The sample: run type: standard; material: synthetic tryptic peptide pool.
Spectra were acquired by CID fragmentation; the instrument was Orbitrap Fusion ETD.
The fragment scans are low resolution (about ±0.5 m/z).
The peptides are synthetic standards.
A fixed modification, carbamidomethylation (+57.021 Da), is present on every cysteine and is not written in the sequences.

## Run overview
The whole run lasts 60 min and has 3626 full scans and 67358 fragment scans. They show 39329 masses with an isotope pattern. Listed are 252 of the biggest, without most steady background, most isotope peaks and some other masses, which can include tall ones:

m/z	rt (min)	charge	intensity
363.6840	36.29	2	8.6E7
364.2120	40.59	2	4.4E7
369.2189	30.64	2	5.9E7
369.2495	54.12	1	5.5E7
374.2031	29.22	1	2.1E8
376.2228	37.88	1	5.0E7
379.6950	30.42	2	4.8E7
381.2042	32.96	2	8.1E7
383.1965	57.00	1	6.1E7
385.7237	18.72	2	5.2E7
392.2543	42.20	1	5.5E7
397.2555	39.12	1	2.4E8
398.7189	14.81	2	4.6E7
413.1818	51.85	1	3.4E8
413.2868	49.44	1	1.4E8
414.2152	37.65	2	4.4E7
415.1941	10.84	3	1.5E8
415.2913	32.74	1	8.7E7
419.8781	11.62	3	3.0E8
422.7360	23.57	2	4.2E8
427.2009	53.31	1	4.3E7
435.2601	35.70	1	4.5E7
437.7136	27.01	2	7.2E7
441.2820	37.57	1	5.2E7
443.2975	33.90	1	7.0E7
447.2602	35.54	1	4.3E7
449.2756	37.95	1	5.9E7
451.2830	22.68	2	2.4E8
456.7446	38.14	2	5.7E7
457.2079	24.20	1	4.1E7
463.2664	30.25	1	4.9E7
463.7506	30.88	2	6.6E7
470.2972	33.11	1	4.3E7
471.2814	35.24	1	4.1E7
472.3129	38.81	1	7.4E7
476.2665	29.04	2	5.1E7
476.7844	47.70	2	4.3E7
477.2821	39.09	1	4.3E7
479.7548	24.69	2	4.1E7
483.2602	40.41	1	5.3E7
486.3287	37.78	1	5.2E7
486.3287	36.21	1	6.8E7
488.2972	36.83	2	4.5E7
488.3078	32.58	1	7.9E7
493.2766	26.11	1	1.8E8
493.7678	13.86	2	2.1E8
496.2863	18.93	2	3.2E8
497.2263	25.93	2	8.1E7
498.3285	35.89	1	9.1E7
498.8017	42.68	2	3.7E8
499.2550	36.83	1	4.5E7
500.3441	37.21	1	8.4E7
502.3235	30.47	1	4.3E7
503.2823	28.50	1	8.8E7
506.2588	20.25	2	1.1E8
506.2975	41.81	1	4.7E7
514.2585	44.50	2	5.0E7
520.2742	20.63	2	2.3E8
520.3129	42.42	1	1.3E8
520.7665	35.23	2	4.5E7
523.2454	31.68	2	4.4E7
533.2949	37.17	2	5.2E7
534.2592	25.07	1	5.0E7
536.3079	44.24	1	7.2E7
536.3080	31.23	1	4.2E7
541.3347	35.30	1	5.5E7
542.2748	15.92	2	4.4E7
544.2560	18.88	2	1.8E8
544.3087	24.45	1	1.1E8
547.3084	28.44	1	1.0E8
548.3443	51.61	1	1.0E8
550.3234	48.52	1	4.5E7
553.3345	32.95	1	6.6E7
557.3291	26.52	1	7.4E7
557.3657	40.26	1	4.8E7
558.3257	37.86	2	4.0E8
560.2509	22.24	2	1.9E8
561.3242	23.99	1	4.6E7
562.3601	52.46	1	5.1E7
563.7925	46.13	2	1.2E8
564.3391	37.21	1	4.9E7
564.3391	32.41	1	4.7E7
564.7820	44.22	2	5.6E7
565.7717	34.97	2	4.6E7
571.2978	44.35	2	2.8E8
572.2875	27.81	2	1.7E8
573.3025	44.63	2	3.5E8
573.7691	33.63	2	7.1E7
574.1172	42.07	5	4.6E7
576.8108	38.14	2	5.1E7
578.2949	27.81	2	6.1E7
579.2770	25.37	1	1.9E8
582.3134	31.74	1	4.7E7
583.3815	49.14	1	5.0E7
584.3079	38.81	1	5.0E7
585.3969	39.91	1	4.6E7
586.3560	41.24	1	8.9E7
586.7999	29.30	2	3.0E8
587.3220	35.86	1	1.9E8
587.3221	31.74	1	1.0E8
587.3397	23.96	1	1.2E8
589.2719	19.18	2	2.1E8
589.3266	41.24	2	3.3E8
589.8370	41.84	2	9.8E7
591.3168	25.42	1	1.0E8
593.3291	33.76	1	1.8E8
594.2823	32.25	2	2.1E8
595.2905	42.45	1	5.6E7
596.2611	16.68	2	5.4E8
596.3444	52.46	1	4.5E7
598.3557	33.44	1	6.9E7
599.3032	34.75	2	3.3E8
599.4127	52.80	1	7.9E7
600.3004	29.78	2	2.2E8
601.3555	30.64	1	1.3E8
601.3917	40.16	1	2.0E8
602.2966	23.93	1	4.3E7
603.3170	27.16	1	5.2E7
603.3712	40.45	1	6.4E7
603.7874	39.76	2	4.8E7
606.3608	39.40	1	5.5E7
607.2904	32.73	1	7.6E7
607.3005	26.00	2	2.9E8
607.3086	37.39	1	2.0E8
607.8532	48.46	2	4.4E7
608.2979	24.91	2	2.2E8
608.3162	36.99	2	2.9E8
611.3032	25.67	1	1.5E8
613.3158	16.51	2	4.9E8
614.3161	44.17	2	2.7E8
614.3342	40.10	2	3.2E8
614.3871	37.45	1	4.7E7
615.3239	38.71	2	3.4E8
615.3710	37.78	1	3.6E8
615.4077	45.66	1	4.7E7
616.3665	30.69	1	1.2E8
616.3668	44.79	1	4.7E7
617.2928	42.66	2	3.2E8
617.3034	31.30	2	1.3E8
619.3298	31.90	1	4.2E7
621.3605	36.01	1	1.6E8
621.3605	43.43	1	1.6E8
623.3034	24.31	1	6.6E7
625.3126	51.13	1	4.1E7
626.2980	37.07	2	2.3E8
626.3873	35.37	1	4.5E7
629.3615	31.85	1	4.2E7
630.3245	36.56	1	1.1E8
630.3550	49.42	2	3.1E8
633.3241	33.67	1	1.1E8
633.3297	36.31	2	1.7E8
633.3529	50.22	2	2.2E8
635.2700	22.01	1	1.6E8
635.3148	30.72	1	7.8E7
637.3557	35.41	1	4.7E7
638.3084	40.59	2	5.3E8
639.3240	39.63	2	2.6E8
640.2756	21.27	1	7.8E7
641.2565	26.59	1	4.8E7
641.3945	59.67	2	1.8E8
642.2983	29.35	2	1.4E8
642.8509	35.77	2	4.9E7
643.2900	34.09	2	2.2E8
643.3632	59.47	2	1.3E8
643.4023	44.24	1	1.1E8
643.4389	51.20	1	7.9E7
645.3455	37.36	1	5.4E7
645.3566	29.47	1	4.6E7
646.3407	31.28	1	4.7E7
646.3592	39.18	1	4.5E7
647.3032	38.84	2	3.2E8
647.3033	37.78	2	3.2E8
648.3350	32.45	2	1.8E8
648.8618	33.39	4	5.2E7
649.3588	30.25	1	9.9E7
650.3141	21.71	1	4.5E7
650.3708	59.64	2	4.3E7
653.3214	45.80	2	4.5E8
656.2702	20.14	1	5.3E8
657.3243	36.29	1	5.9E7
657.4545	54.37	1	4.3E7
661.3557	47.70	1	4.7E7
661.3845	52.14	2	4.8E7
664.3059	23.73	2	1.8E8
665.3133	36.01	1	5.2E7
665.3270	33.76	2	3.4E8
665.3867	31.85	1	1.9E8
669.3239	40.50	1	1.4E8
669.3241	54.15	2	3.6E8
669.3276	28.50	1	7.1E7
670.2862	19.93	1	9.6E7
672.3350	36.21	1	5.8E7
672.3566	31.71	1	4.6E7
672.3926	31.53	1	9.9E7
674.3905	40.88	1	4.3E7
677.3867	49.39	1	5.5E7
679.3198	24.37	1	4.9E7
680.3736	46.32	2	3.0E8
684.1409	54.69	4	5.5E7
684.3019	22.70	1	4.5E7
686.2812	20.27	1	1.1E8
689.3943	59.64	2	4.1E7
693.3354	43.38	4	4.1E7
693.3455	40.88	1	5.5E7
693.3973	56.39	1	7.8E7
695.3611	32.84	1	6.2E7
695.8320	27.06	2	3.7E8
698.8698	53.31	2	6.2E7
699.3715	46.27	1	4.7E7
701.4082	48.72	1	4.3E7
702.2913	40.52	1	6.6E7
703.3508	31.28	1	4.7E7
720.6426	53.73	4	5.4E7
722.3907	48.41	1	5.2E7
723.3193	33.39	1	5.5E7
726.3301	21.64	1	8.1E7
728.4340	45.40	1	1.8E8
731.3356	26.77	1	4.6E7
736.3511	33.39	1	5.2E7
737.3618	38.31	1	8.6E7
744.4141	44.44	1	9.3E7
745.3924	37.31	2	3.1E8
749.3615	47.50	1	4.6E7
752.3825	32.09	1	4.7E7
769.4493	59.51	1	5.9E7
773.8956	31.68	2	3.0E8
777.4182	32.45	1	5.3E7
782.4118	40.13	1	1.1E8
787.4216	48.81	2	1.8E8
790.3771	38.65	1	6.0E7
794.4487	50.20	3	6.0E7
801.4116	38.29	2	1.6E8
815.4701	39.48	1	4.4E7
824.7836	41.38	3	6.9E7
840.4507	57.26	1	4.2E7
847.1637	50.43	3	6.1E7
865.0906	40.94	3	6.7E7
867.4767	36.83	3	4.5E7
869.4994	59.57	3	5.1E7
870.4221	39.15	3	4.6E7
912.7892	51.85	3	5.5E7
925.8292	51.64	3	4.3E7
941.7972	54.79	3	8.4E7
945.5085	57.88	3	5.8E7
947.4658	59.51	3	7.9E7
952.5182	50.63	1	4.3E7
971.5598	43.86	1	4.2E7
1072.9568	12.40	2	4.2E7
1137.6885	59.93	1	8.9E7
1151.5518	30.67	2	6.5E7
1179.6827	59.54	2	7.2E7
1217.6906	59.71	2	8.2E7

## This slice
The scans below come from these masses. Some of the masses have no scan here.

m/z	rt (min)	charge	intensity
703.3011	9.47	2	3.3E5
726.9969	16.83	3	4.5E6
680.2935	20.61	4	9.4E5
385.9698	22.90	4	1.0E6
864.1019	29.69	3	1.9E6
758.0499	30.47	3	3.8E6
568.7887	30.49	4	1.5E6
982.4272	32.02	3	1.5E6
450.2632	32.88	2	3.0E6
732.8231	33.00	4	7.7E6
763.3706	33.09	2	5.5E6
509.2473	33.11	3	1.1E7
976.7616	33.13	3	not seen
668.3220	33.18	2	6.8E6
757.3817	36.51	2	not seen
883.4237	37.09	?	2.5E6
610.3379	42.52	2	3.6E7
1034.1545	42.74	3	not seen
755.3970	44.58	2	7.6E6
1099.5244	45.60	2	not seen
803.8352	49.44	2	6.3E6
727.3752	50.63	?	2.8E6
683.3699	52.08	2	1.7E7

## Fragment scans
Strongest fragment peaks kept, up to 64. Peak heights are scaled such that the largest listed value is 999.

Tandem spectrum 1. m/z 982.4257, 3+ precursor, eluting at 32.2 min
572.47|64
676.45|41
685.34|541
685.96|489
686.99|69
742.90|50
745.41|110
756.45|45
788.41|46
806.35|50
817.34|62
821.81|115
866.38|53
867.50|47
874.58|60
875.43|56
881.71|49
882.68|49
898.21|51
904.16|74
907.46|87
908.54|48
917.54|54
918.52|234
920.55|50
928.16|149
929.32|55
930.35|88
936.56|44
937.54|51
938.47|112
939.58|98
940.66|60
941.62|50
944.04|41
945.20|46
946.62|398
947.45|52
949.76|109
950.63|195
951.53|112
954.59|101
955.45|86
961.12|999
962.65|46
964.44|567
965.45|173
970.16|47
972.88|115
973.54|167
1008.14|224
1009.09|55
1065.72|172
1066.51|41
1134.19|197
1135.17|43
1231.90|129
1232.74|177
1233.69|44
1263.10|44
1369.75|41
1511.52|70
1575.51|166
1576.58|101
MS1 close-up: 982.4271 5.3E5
Fragment assignments: [(685.34, "y12 2+"), (1008.14, "y17 2+"), (1134.19, "y19 2+"), (1065.72, "y18 2+"), (1575.51, "b13"), (928.16, "y16 2+"), (1231.90, "y21 2+"), (821.81, "y21 3+"), (745.41, "y7"), (1576.58, "b13 iso1"), (930.35, "b8"), (572.47, "y10 2+"), (874.58, "y8"), (742.90, "y13 2+"), (788.41, "b13 2+"), (1263.10, "b21 2+"), (1369.75, "y12")]
Call: M[Oxidation]SSCPVHDCPSWDPERLEPVETGSR picked at isotope +1
Reliability: 0.90

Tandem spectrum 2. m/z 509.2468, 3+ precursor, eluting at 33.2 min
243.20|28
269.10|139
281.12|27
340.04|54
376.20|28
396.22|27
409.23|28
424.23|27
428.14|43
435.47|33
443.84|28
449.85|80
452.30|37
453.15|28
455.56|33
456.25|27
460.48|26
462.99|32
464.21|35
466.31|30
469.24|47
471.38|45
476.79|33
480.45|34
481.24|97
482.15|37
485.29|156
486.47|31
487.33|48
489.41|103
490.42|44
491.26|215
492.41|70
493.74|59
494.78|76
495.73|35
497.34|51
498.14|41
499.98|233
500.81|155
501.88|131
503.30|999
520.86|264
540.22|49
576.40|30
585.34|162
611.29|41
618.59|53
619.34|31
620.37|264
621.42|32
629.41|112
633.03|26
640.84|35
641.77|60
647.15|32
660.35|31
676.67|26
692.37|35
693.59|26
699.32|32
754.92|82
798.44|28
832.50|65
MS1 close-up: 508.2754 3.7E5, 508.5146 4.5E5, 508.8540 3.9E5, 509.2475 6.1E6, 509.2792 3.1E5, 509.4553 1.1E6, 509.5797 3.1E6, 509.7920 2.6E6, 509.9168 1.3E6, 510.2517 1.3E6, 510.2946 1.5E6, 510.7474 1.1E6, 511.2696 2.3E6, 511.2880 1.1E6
Fragment assignments: [(503.30, "parent-H2O 3+"), (520.86, "y9 2+"), (620.37, "b11-H2O 2+"), (585.34, "y10 2+"), (485.29, "y4 or y8 2+"), (269.10, "y2"), (629.41, "b11 2+")]
Call: QDLEAAYHITDIH
Reliability: 0.99

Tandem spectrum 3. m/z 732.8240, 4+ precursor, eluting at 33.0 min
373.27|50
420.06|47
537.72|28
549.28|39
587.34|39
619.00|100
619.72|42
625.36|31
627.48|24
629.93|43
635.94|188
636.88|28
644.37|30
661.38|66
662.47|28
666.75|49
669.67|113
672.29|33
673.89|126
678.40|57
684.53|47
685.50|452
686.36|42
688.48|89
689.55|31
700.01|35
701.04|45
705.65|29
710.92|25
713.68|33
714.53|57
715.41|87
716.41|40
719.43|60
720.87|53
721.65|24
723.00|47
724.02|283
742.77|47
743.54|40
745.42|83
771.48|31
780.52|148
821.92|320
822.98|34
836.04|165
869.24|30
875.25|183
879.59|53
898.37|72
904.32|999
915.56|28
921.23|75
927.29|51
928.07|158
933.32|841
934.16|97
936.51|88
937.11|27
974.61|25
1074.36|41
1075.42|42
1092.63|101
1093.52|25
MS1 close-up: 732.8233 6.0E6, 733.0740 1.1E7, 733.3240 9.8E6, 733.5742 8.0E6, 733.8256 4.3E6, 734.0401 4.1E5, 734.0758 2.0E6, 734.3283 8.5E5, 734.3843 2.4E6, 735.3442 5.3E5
Fragment assignments: [(904.32, "y23 3+"), (933.32, "y24 3+"), (685.50, "y12 2+"), (821.92, "y21 3+"), (875.25, "y22 3+"), (836.04, "y14 2+"), (928.07, "y16 2+"), (780.52, "b13 2+"), (1092.63, "b18 2+"), (619.00, "y16 3+"), (745.42, "y7"), (879.59, "y15 2+"), (1074.36, "b9"), (549.28, "y5")]
Call: MSSCPVHDCPSWDPERLEPVETGSR
Reliability: 0.99

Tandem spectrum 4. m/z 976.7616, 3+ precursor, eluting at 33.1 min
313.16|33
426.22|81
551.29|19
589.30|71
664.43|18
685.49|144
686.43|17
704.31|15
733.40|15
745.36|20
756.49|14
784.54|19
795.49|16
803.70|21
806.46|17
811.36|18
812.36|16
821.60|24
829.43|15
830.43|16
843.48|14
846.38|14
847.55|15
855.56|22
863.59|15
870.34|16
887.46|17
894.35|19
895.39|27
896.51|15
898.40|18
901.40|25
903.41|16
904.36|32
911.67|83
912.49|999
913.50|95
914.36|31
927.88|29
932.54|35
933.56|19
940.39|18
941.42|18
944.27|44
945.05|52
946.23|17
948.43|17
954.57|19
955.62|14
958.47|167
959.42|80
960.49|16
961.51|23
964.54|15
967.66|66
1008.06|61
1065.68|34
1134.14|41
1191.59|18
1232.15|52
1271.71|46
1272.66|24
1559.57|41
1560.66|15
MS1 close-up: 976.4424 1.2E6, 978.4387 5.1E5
The same neutral mass as scan 3, in a different charge state and at about the same time. Shared peaks include that scan's y7, y12 2+, y16 2+ and y23 3+.
Fragment assignments: [(685.49, "y12 2+"), (1008.06, "y17 2+"), (1232.15, "y21 2+"), (1134.14, "y19 2+"), (1559.57, "b13"), (1065.68, "y18 2+"), (904.36, "y23 3+"), (927.88, "y16 2+"), (745.36, "y7"), (1560.66, "b13 iso1")]
Call: MSSCPVHDCPSWDPERLEPVETGSR
Reliability: 0.90

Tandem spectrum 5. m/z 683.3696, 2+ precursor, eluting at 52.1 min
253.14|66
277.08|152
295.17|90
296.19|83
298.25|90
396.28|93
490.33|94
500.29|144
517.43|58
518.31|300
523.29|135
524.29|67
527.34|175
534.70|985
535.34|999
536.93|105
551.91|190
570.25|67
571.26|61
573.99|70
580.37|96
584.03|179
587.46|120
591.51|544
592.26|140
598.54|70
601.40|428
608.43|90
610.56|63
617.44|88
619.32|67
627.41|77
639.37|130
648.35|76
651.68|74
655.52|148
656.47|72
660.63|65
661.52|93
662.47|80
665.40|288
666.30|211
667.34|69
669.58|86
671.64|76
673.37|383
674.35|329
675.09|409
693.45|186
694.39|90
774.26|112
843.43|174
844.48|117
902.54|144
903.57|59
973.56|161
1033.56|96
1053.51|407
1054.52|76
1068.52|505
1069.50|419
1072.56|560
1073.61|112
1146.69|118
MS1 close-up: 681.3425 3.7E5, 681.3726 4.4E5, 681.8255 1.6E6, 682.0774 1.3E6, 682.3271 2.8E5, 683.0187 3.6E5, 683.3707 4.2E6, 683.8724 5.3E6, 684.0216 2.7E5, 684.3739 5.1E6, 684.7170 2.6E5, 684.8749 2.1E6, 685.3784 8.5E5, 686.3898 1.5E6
Fragment assignments: [(534.70, "y10 2+"), (591.51, "y11 2+"), (1068.52, "y10"), (1069.50, "y10 iso1"), (673.37, "y5"), (693.45, "b8"), (843.43, "y7"), (523.29, "b6"), (844.48, "y7 iso1"), (580.37, "b7"), (298.25, "b3"), (694.39, "b8 iso1")]
Call: LALPGAGIPFWSH
Reliability: 0.90

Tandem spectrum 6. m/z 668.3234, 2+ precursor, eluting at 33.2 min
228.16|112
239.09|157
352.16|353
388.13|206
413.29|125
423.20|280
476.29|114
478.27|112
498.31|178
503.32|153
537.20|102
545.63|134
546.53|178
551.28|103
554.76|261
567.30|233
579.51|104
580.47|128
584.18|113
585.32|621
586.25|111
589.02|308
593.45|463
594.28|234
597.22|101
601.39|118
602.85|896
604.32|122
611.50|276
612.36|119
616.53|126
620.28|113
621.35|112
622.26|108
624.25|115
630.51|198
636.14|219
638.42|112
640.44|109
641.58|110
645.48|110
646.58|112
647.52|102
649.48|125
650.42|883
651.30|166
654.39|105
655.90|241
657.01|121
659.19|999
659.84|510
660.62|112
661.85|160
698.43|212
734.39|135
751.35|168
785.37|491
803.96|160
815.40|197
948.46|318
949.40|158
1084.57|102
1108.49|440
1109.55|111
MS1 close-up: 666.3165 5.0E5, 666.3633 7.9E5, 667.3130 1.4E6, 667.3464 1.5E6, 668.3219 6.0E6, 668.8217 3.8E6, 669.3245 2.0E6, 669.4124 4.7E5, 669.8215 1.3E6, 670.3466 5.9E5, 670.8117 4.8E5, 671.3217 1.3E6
Fragment assignments: [(659.19, "parent-H2O 2+"), (602.85, "b11 2+ or y11-H2O 2+"), (585.32, "y6"), (785.37, "y8"), (1108.49, "y10"), (948.46, "y9"), (423.20, "y4-H2O"), (554.76, "y10 2+"), (567.30, "y6-H2O or b10 2+"), (698.43, "y7"), (388.13, "b3"), (498.31, "y5"), (751.35, "b6"), (949.40, "y9 iso1"), (734.39, "b6-NH3"), (620.28, "b5-H2O"), (228.16, "b2"), (586.25, "y6 iso1"), (1109.55, "y10 iso1"), (551.28, "b4")]
Call: LNCYSLSGHTAL
Reliability: 0.99

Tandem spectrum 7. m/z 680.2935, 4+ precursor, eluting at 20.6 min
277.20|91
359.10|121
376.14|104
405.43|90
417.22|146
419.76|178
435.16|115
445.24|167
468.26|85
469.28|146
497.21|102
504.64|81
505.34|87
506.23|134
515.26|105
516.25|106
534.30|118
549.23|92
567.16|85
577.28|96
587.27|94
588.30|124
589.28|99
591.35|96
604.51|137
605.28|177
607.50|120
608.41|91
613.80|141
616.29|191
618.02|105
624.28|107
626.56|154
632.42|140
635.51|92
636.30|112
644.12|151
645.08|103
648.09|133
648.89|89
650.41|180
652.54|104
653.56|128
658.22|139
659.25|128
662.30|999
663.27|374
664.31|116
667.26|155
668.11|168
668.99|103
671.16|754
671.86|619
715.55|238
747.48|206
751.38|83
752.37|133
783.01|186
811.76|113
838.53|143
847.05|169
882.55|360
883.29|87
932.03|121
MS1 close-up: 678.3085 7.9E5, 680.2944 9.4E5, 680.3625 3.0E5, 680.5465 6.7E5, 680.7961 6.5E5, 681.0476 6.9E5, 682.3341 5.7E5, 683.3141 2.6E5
Fragment assignments: [(882.55, "y16 2+"), (747.48, "y13 2+"), (783.01, "y14 2+"), (847.05, "y15 2+"), (506.23, "y4"), (932.03, "y17 2+"), (359.10, "y3"), (577.28, "y5"), (751.38, "y7")]
Call: QGTCQGSHVAQACVGHCESSAFPSR
Reliability: 0.99

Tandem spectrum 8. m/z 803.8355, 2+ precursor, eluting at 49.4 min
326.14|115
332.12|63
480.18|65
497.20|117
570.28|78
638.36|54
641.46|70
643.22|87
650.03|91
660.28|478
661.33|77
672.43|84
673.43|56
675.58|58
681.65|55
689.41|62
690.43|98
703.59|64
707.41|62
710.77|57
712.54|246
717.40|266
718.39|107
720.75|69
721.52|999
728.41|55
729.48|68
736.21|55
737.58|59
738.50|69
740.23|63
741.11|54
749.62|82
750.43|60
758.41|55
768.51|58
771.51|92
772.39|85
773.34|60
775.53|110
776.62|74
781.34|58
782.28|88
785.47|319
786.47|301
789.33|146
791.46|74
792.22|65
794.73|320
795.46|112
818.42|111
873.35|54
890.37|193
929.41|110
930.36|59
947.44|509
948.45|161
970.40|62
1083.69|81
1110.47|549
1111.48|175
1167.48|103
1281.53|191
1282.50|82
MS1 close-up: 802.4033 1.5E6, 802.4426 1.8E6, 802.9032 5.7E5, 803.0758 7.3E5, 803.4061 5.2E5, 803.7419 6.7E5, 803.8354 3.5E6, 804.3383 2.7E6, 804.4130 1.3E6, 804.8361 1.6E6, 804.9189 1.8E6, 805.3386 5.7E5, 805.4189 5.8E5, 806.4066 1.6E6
Fragment assignments: [(721.52, "b12 2+"), (1110.47, "b9"), (947.44, "b8"), (660.28, "y5"), (794.73, "parent-H2O 2+"), (717.40, "b6"), (890.37, "y7"), (1281.53, "b11"), (1111.48, "b9 iso1"), (948.45, "b8 iso1"), (789.33, "y6"), (497.20, "y4"), (326.14, "y2"), (818.42, "b7"), (929.41, "b8-H2O"), (718.39, "b6 iso1"), (1167.48, "b10"), (643.22, "y5-NH3"), (1282.50, "b11 iso1"), (570.28, "b5"), (661.33, "y5 iso1"), (480.18, "y4-NH3"), (689.41, "a6"), (930.36, "b8-H2O iso1"), (873.35, "y7-NH3")]
Call: DFAHVFTEYGNCF
Reliability: 0.99

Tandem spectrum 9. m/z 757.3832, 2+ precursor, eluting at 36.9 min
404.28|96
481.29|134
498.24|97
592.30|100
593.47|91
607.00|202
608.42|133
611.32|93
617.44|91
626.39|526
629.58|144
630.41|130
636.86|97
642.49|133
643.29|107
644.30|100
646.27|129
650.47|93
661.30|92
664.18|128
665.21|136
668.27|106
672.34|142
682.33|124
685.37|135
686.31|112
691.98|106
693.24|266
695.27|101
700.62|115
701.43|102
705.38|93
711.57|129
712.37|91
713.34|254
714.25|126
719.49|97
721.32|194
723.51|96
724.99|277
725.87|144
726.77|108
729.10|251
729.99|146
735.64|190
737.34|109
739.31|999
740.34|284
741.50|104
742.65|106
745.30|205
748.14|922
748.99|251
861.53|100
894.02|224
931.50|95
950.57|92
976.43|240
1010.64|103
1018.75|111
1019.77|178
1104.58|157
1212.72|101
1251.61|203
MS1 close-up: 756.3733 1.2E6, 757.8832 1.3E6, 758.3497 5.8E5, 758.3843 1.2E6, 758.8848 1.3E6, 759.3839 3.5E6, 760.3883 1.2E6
Fragment assignments: [(748.14, "parent-H2O 2+"), (626.39, "y11 2+"), (976.43, "y9"), (1251.61, "y11"), (1104.58, "y10"), (646.27, "y6"), (861.53, "y8"), (404.28, "y4")]
Call: YVFQDSQLEGLSK
Reliability: 0.99

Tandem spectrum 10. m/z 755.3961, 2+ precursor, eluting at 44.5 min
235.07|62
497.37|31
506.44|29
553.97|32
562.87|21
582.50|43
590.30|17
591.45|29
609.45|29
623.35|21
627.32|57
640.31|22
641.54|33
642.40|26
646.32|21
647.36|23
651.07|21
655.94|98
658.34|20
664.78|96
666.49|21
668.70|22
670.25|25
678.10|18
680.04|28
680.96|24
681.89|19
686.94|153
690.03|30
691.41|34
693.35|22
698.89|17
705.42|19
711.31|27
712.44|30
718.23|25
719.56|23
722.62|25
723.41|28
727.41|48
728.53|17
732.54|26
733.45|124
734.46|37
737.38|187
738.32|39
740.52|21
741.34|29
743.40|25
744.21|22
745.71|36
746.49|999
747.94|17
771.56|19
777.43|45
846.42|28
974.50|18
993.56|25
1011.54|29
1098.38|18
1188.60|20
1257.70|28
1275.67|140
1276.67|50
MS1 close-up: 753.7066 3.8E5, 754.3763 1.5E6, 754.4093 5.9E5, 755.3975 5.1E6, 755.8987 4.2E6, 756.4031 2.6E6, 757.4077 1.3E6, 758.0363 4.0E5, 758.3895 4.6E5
Fragment assignments: [(746.49, "parent-H2O 2+"), (686.94, "y12 2+"), (1275.67, "y11"), (733.45, "y6"), (655.94, "b12-H2O 2+"), (664.78, "b12 2+"), (235.07, "b2"), (1276.67, "y11 iso1"), (777.43, "b7"), (734.46, "y6 iso1"), (1011.54, "b9"), (1257.70, "y11-H2O"), (993.56, "b9-H2O"), (647.36, "b6-NH3"), (646.32, "b6-H2O")]
Call: HPSTLQLPHLGFY
Reliability: 0.99

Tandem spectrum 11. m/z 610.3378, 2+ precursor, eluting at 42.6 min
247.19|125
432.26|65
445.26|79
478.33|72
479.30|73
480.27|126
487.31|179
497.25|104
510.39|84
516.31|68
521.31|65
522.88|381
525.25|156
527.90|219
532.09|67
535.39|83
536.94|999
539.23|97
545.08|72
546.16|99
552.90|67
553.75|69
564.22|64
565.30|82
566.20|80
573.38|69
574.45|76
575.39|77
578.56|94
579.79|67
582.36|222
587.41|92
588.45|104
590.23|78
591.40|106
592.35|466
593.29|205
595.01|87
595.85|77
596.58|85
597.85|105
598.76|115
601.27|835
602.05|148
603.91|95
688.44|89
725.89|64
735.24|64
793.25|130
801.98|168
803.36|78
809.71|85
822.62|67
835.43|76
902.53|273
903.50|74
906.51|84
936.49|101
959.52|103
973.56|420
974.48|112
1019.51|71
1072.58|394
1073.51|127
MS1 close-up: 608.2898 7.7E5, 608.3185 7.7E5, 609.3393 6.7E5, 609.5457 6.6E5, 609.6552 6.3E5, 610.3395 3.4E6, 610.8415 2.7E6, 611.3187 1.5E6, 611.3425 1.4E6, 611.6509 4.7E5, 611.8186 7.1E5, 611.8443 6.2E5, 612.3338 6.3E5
Fragment assignments: [(536.94, "b10 2+"), (601.27, "parent-H2O 2+"), (973.56, "b9"), (1072.58, "b10"), (902.53, "b8"), (525.25, "y9 2+"), (1073.51, "b10 iso1"), (247.19, "y2"), (974.48, "b9 iso1"), (936.49, "y8"), (688.44, "y6 or b6"), (803.36, "b7"), (835.43, "y7"), (903.50, "b8 iso1")]
Call: GLLTFRDVAVE
Reliability: 0.99

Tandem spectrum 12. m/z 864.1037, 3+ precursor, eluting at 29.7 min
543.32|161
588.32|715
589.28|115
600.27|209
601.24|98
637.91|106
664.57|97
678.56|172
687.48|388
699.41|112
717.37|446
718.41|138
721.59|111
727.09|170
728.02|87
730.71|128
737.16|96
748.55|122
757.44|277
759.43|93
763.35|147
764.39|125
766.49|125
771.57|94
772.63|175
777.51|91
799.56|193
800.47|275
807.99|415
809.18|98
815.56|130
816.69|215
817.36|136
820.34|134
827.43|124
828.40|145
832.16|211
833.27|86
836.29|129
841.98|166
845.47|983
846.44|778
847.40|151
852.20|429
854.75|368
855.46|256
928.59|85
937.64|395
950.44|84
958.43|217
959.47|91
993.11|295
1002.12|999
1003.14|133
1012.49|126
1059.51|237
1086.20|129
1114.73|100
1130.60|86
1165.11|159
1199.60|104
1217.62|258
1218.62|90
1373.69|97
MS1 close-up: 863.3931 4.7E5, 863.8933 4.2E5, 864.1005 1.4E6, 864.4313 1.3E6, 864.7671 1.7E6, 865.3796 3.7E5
Fragment assignments: [(1002.12, "b18 2+"), (845.47, "y8"), (588.32, "y6"), (717.37, "y7"), (937.64, "b17 2+"), (687.48, "b12 2+"), (993.11, "b18-H2O 2+"), (1217.62, "y12"), (855.46, "b8-NH3"), (1059.51, "y10"), (958.43, "y9"), (1165.11, "b22 2+"), (828.40, "y8-NH3"), (718.41, "y7 iso1"), (817.36, "b15 2+"), (1086.20, "b20 2+"), (766.49, "b14 2+"), (827.43, "y8-H2O"), (589.28, "y6 iso1"), (637.91, "b11 2+"), (1199.60, "b23-H2O 2+ or y12-H2O"), (1114.73, "b21 2+"), (1373.69, "b12"), (959.47, "y9 iso1"), (1218.62, "y12 iso1"), (1130.60, "y11"), (928.59, "b17-H2O 2+")]
Call: LGTETRLTQCNVSATLQEPAGTSR
Reliability: 0.99

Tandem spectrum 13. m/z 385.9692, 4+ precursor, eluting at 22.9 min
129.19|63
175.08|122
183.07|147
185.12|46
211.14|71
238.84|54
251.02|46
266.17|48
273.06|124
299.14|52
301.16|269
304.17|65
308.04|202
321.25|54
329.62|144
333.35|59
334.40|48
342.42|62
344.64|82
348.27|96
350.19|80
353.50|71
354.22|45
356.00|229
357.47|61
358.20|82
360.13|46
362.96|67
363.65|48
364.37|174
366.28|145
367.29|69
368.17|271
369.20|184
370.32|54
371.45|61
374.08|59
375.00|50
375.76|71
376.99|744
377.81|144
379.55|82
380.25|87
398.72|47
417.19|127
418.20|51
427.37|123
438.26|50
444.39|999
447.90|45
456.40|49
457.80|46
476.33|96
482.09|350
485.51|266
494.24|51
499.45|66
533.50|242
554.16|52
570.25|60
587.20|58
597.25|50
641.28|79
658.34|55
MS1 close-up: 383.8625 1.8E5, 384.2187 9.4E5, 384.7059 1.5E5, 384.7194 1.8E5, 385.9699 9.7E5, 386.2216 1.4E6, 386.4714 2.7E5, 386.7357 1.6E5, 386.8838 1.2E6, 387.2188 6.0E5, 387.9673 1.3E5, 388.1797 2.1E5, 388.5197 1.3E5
Fragment assignments: [(444.39, "y11 3+"), (482.09, "y12 3+"), (301.16, "b8 3+"), (533.50, "y9 2+"), (356.00, "y9 3+"), (183.07, "a2"), (417.19, "y3"), (427.37, "y7 2+"), (175.08, "y1"), (348.27, "b3"), (476.33, "b4"), (344.64, "b6 2+"), (641.28, "y5"), (211.14, "b2"), (304.17, "y2")]
Call: PLHKPDVISHLER
Reliability: 0.99

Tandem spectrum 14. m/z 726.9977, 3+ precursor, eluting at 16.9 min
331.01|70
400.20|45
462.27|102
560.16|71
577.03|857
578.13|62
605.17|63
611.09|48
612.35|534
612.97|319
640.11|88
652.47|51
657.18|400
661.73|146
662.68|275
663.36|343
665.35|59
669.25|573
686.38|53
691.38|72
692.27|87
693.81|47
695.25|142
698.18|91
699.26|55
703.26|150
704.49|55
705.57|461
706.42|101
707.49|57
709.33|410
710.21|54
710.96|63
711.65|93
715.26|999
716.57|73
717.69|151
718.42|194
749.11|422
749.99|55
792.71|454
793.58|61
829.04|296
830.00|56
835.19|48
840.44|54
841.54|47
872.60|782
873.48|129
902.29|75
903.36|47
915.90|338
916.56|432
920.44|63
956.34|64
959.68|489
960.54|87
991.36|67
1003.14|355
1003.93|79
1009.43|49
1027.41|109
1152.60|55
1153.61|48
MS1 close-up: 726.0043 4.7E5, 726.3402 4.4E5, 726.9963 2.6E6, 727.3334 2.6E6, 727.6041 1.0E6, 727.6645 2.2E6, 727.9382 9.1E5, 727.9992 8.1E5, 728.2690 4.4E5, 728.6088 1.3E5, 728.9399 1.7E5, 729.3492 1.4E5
Fragment assignments: [(577.03, "y10 2+"), (872.60, "y16 2+"), (669.25, "y19 3+"), (612.35, "y11 2+"), (959.68, "y18 2+"), (705.57, "y13 2+"), (792.71, "y15 2+"), (749.11, "y14 2+"), (1003.14, "y19 2+"), (915.90, "y17 2+"), (703.26, "y6"), (661.73, "y12 2+ or b14-H2O 2+"), (1027.41, "b11"), (462.27, "y4"), (698.18, "y20 3+"), (640.11, "y18 3+"), (956.34, "b10"), (1152.60, "y10"), (840.44, "y7"), (686.38, "y6-NH3"), (1009.43, "b11-H2O"), (1153.61, "y10 iso1")]
Call: SSSSSCSSSVAPSQHLQPM[Oxidation]AK
Reliability: 0.99

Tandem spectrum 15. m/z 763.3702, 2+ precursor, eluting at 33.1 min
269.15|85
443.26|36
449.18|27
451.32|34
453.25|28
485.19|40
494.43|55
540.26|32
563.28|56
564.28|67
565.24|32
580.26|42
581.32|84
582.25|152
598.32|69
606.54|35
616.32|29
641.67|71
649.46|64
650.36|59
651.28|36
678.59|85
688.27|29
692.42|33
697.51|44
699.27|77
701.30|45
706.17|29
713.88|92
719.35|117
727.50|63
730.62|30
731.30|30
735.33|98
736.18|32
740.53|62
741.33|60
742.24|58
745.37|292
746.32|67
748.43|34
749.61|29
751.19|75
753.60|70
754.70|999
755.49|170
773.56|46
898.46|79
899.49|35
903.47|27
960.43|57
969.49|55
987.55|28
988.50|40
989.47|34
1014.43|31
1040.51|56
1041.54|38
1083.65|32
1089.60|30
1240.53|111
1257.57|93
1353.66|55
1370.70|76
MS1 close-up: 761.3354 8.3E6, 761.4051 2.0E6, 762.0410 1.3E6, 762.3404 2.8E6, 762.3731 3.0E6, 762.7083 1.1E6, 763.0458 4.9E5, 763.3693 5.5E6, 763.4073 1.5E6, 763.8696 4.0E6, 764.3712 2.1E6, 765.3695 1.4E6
Fragment assignments: [(754.70, "parent-H2O 2+"), (1240.53, "b11-NH3"), (735.33, "y6"), (1257.57, "b11"), (269.15, "y2"), (581.32, "y5-NH3"), (898.46, "y7"), (1370.70, "b12"), (598.32, "y5"), (1040.51, "y9"), (1353.66, "b12-NH3"), (969.49, "y8"), (580.26, "y5-H2O"), (485.19, "y4"), (1041.54, "b9"), (899.49, "y7 iso1"), (540.26, "b5-NH3"), (736.18, "y6 iso1")]
Call: QDLEAAYHITDIH
Reliability: 0.99

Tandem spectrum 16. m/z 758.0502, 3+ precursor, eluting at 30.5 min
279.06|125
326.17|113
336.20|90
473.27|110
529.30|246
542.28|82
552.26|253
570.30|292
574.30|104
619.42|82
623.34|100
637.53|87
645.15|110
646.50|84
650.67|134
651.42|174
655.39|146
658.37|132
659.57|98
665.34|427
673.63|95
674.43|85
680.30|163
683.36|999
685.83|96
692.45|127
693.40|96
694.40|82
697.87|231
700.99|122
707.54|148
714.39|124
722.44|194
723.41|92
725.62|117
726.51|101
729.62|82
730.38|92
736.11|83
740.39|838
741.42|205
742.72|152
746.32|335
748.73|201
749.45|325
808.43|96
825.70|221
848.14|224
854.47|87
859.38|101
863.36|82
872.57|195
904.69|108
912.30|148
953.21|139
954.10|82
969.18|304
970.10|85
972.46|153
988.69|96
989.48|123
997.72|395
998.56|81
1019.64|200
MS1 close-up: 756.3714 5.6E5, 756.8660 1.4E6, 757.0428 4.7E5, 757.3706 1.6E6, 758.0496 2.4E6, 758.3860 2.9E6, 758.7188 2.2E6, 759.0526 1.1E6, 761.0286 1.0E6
Fragment assignments: [(665.34, "b19 3+"), (997.72, "b19 2+"), (969.18, "b18 2+"), (848.14, "y16 2+"), (825.70, "b15 2+"), (1019.64, "y19 2+"), (722.44, "b7"), (972.46, "y9"), (707.54, "b13 2+"), (912.30, "y17 2+"), (279.06, "y2"), (904.69, "b17 2+"), (859.38, "y8"), (623.34, "y6"), (723.41, "b7 iso1"), (336.20, "y3"), (619.42, "y11 2+")]
Call: SFSQKGSLISHQLVHTGEGPY
Reliability: 0.99

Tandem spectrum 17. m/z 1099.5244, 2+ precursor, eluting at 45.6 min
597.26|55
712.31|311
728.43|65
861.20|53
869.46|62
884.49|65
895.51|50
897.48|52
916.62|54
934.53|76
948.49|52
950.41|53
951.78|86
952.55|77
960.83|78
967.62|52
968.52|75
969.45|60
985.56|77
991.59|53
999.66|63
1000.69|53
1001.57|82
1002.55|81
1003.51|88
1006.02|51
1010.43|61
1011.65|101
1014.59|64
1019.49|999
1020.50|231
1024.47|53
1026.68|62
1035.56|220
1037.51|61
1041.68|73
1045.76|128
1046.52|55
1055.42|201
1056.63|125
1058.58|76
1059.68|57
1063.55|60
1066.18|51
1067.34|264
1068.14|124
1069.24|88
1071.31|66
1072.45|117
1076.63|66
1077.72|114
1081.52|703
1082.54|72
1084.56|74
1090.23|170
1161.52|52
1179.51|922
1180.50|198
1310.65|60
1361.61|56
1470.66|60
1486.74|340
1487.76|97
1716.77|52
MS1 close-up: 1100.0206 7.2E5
Fragment assignments: [(1019.49, "b10"), (1179.51, "y11"), (1486.74, "y14"), (712.31, "b7"), (1020.50, "b10 iso1"), (1180.50, "y11 iso1"), (1090.23, "parent-H2O 2+"), (1487.76, "y14 iso1"), (1001.57, "b10-H2O"), (597.26, "b6"), (991.59, "a10"), (1716.77, "y16"), (1161.52, "y11-H2O")]
Call: APDVVDDPPLPLM[Oxidation]SQESLTSA
Reliability: 0.90

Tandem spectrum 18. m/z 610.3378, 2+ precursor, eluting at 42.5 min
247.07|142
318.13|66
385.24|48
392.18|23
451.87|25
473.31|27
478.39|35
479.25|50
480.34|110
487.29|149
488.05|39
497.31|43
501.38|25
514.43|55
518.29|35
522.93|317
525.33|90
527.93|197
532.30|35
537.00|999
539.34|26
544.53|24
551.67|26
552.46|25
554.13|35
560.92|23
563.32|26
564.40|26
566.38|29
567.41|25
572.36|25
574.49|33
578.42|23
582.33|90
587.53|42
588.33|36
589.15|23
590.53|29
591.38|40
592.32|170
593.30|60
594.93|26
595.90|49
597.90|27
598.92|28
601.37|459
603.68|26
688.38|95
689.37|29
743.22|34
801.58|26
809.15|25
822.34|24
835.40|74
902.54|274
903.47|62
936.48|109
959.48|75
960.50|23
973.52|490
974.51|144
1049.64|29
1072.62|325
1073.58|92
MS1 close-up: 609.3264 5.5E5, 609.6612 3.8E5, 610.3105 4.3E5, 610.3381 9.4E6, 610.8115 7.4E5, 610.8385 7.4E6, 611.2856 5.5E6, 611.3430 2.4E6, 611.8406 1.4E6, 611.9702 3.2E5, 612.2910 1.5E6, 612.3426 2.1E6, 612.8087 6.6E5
The same precursor as scan 11 and at about the same time. The peaks in common include scan 11's b8, b9, b10, b10 2+, y2, y7, y8 and y9 2+.
Fragment assignments: [(537.00, "b10 2+"), (973.52, "b9"), (601.37, "parent-H2O 2+"), (1072.62, "b10"), (902.54, "b8"), (527.93, "b10-H2O 2+"), (487.29, "b9 2+"), (974.51, "b9 iso1"), (247.07, "y2"), (936.48, "y8"), (688.38, "y6 or b6"), (1073.58, "b10 iso1"), (525.33, "y9 2+"), (835.40, "y7"), (318.13, "y3"), (903.47, "b8 iso1"), (385.24, "b4")]
Call: GLLTFRDVAVE
Reliability: 0.99

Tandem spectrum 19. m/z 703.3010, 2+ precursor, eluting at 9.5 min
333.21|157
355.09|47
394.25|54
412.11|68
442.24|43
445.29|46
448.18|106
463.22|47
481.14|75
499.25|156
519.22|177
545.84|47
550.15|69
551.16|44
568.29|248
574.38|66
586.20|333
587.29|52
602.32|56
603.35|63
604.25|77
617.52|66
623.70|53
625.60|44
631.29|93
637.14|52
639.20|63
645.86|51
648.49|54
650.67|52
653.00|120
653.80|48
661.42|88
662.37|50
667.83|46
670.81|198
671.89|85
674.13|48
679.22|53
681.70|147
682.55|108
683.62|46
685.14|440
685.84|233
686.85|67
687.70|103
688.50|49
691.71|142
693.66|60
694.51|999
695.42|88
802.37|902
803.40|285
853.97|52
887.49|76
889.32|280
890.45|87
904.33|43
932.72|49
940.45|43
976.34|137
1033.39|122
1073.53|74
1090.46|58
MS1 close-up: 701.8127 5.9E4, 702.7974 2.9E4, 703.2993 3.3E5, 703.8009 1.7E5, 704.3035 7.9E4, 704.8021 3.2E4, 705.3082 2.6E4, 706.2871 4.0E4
Fragment assignments: [(694.51, "parent-H2O 2+"), (802.37, "y8"), (586.20, "b9-H2O"), (803.40, "y8 iso1"), (889.32, "y9"), (519.22, "y5"), (333.21, "y3"), (499.25, "b8-H2O"), (976.34, "y10"), (1033.39, "y11"), (448.18, "y4"), (631.29, "y15 2+ or y6-NH3"), (890.45, "y9 iso1"), (604.25, "b9"), (412.11, "b7-H2O"), (1090.46, "y12"), (587.29, "b9-H2O iso1"), (545.84, "y12 2+"), (355.09, "b6-H2O"), (445.29, "y9 2+")]
Call: GSGGGGGSSPGEADTGR
Reliability: 0.99

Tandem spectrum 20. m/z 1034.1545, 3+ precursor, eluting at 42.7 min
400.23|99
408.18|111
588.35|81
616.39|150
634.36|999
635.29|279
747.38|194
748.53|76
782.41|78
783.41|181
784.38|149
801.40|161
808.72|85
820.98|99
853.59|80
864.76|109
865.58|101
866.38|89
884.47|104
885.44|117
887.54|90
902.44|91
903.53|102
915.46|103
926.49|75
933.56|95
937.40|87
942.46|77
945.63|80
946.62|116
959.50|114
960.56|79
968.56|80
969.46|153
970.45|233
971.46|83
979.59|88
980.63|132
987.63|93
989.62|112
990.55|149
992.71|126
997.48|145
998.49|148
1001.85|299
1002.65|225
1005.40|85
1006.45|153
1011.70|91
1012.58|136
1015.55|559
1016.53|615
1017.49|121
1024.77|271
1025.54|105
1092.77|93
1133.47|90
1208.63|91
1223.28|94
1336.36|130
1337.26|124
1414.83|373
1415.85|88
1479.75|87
Fragment assignments: [(1414.83, "b24 2+"), (783.41, "y7-H2O"), (801.40, "y7"), (915.46, "y8"), (808.72, "b14 2+")]
Call: WYN[Deamidated]NQSLGHGSHSFIYYENM[Oxidation]LLGVPR picked at isotope +1
Reliability: 0.15
Alternative assignments: WYNN[Deamidated]QSLGHGSHSFIYYENM[Oxidation]LLGVPR picked at isotope +1 - 0.15; WYNNQSLGHGSHSFIYYEN[Deamidated]M[Oxidation]LLGVPR picked at isotope +1 - 0.15

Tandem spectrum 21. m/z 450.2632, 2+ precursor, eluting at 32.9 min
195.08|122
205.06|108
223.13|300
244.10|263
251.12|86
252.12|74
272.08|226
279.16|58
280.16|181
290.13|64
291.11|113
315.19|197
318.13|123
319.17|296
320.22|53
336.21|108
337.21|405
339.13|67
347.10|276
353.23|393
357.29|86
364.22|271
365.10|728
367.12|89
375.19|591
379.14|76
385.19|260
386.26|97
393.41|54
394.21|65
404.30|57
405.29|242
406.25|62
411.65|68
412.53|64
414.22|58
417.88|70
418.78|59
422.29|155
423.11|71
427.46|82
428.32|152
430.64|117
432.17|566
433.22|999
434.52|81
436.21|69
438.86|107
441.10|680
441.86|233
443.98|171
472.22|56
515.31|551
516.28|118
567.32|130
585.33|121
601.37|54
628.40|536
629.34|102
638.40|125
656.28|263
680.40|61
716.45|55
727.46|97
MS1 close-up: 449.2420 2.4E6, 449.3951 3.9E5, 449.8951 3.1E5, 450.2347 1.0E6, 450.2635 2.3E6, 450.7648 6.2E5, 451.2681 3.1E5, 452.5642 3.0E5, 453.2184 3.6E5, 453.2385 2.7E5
Fragment assignments: [(441.10, "parent-H2O 2+"), (515.31, "y5"), (628.40, "y6"), (364.22, "y7 2+"), (244.10, "a3 or y2"), (656.28, "b7"), (385.19, "b4"), (272.08, "b3"), (315.19, "y3"), (428.32, "y4"), (567.32, "b6-H2O"), (638.40, "b7-H2O"), (585.33, "b6"), (516.28, "y5 iso1"), (629.34, "y6 iso1"), (386.26, "b4 iso1"), (727.46, "y7"), (367.12, "b4-H2O"), (472.22, "b5")]
Call: GDVLSLAPK
Reliability: 0.99

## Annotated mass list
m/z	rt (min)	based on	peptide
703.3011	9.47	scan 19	GSGGGGGSSPGEADTGR
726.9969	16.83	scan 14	SSSSSCSSSVAPSQHLQPM[Oxidation]AK
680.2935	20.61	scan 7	QGTCQGSHVAQACVGHCESSAFPSR
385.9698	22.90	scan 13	PLHKPDVISHLER
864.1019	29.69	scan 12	LGTETRLTQCNVSATLQEPAGTSR
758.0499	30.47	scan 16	SFSQKGSLISHQLVHTGEGPY
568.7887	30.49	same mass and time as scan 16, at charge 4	SFSQKGSLISHQLVHTGEGPY
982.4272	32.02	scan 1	M[Oxidation]SSCPVHDCPSWDPERLEPVETGSR picked at isotope +1
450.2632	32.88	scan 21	GDVLSLAPK
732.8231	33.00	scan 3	MSSCPVHDCPSWDPERLEPVETGSR
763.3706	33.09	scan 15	QDLEAAYHITDIH
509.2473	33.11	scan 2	QDLEAAYHITDIH
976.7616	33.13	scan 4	MSSCPVHDCPSWDPERLEPVETGSR
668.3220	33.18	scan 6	LNCYSLSGHTAL
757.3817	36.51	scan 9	YVFQDSQLEGLSK
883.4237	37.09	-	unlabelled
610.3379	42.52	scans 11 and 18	GLLTFRDVAVE
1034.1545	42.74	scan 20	WYN[Deamidated]NQSLGHGSHSFIYYENM[Oxidation]LLGVPR picked at isotope +1 (only a guess)
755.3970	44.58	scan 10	HPSTLQLPHLGFY
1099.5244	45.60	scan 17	APDVVDDPPLPLM[Oxidation]SQESLTSA
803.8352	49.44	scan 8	DFAHVFTEYGNCF
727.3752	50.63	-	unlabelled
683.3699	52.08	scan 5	LALPGAGIPFWSH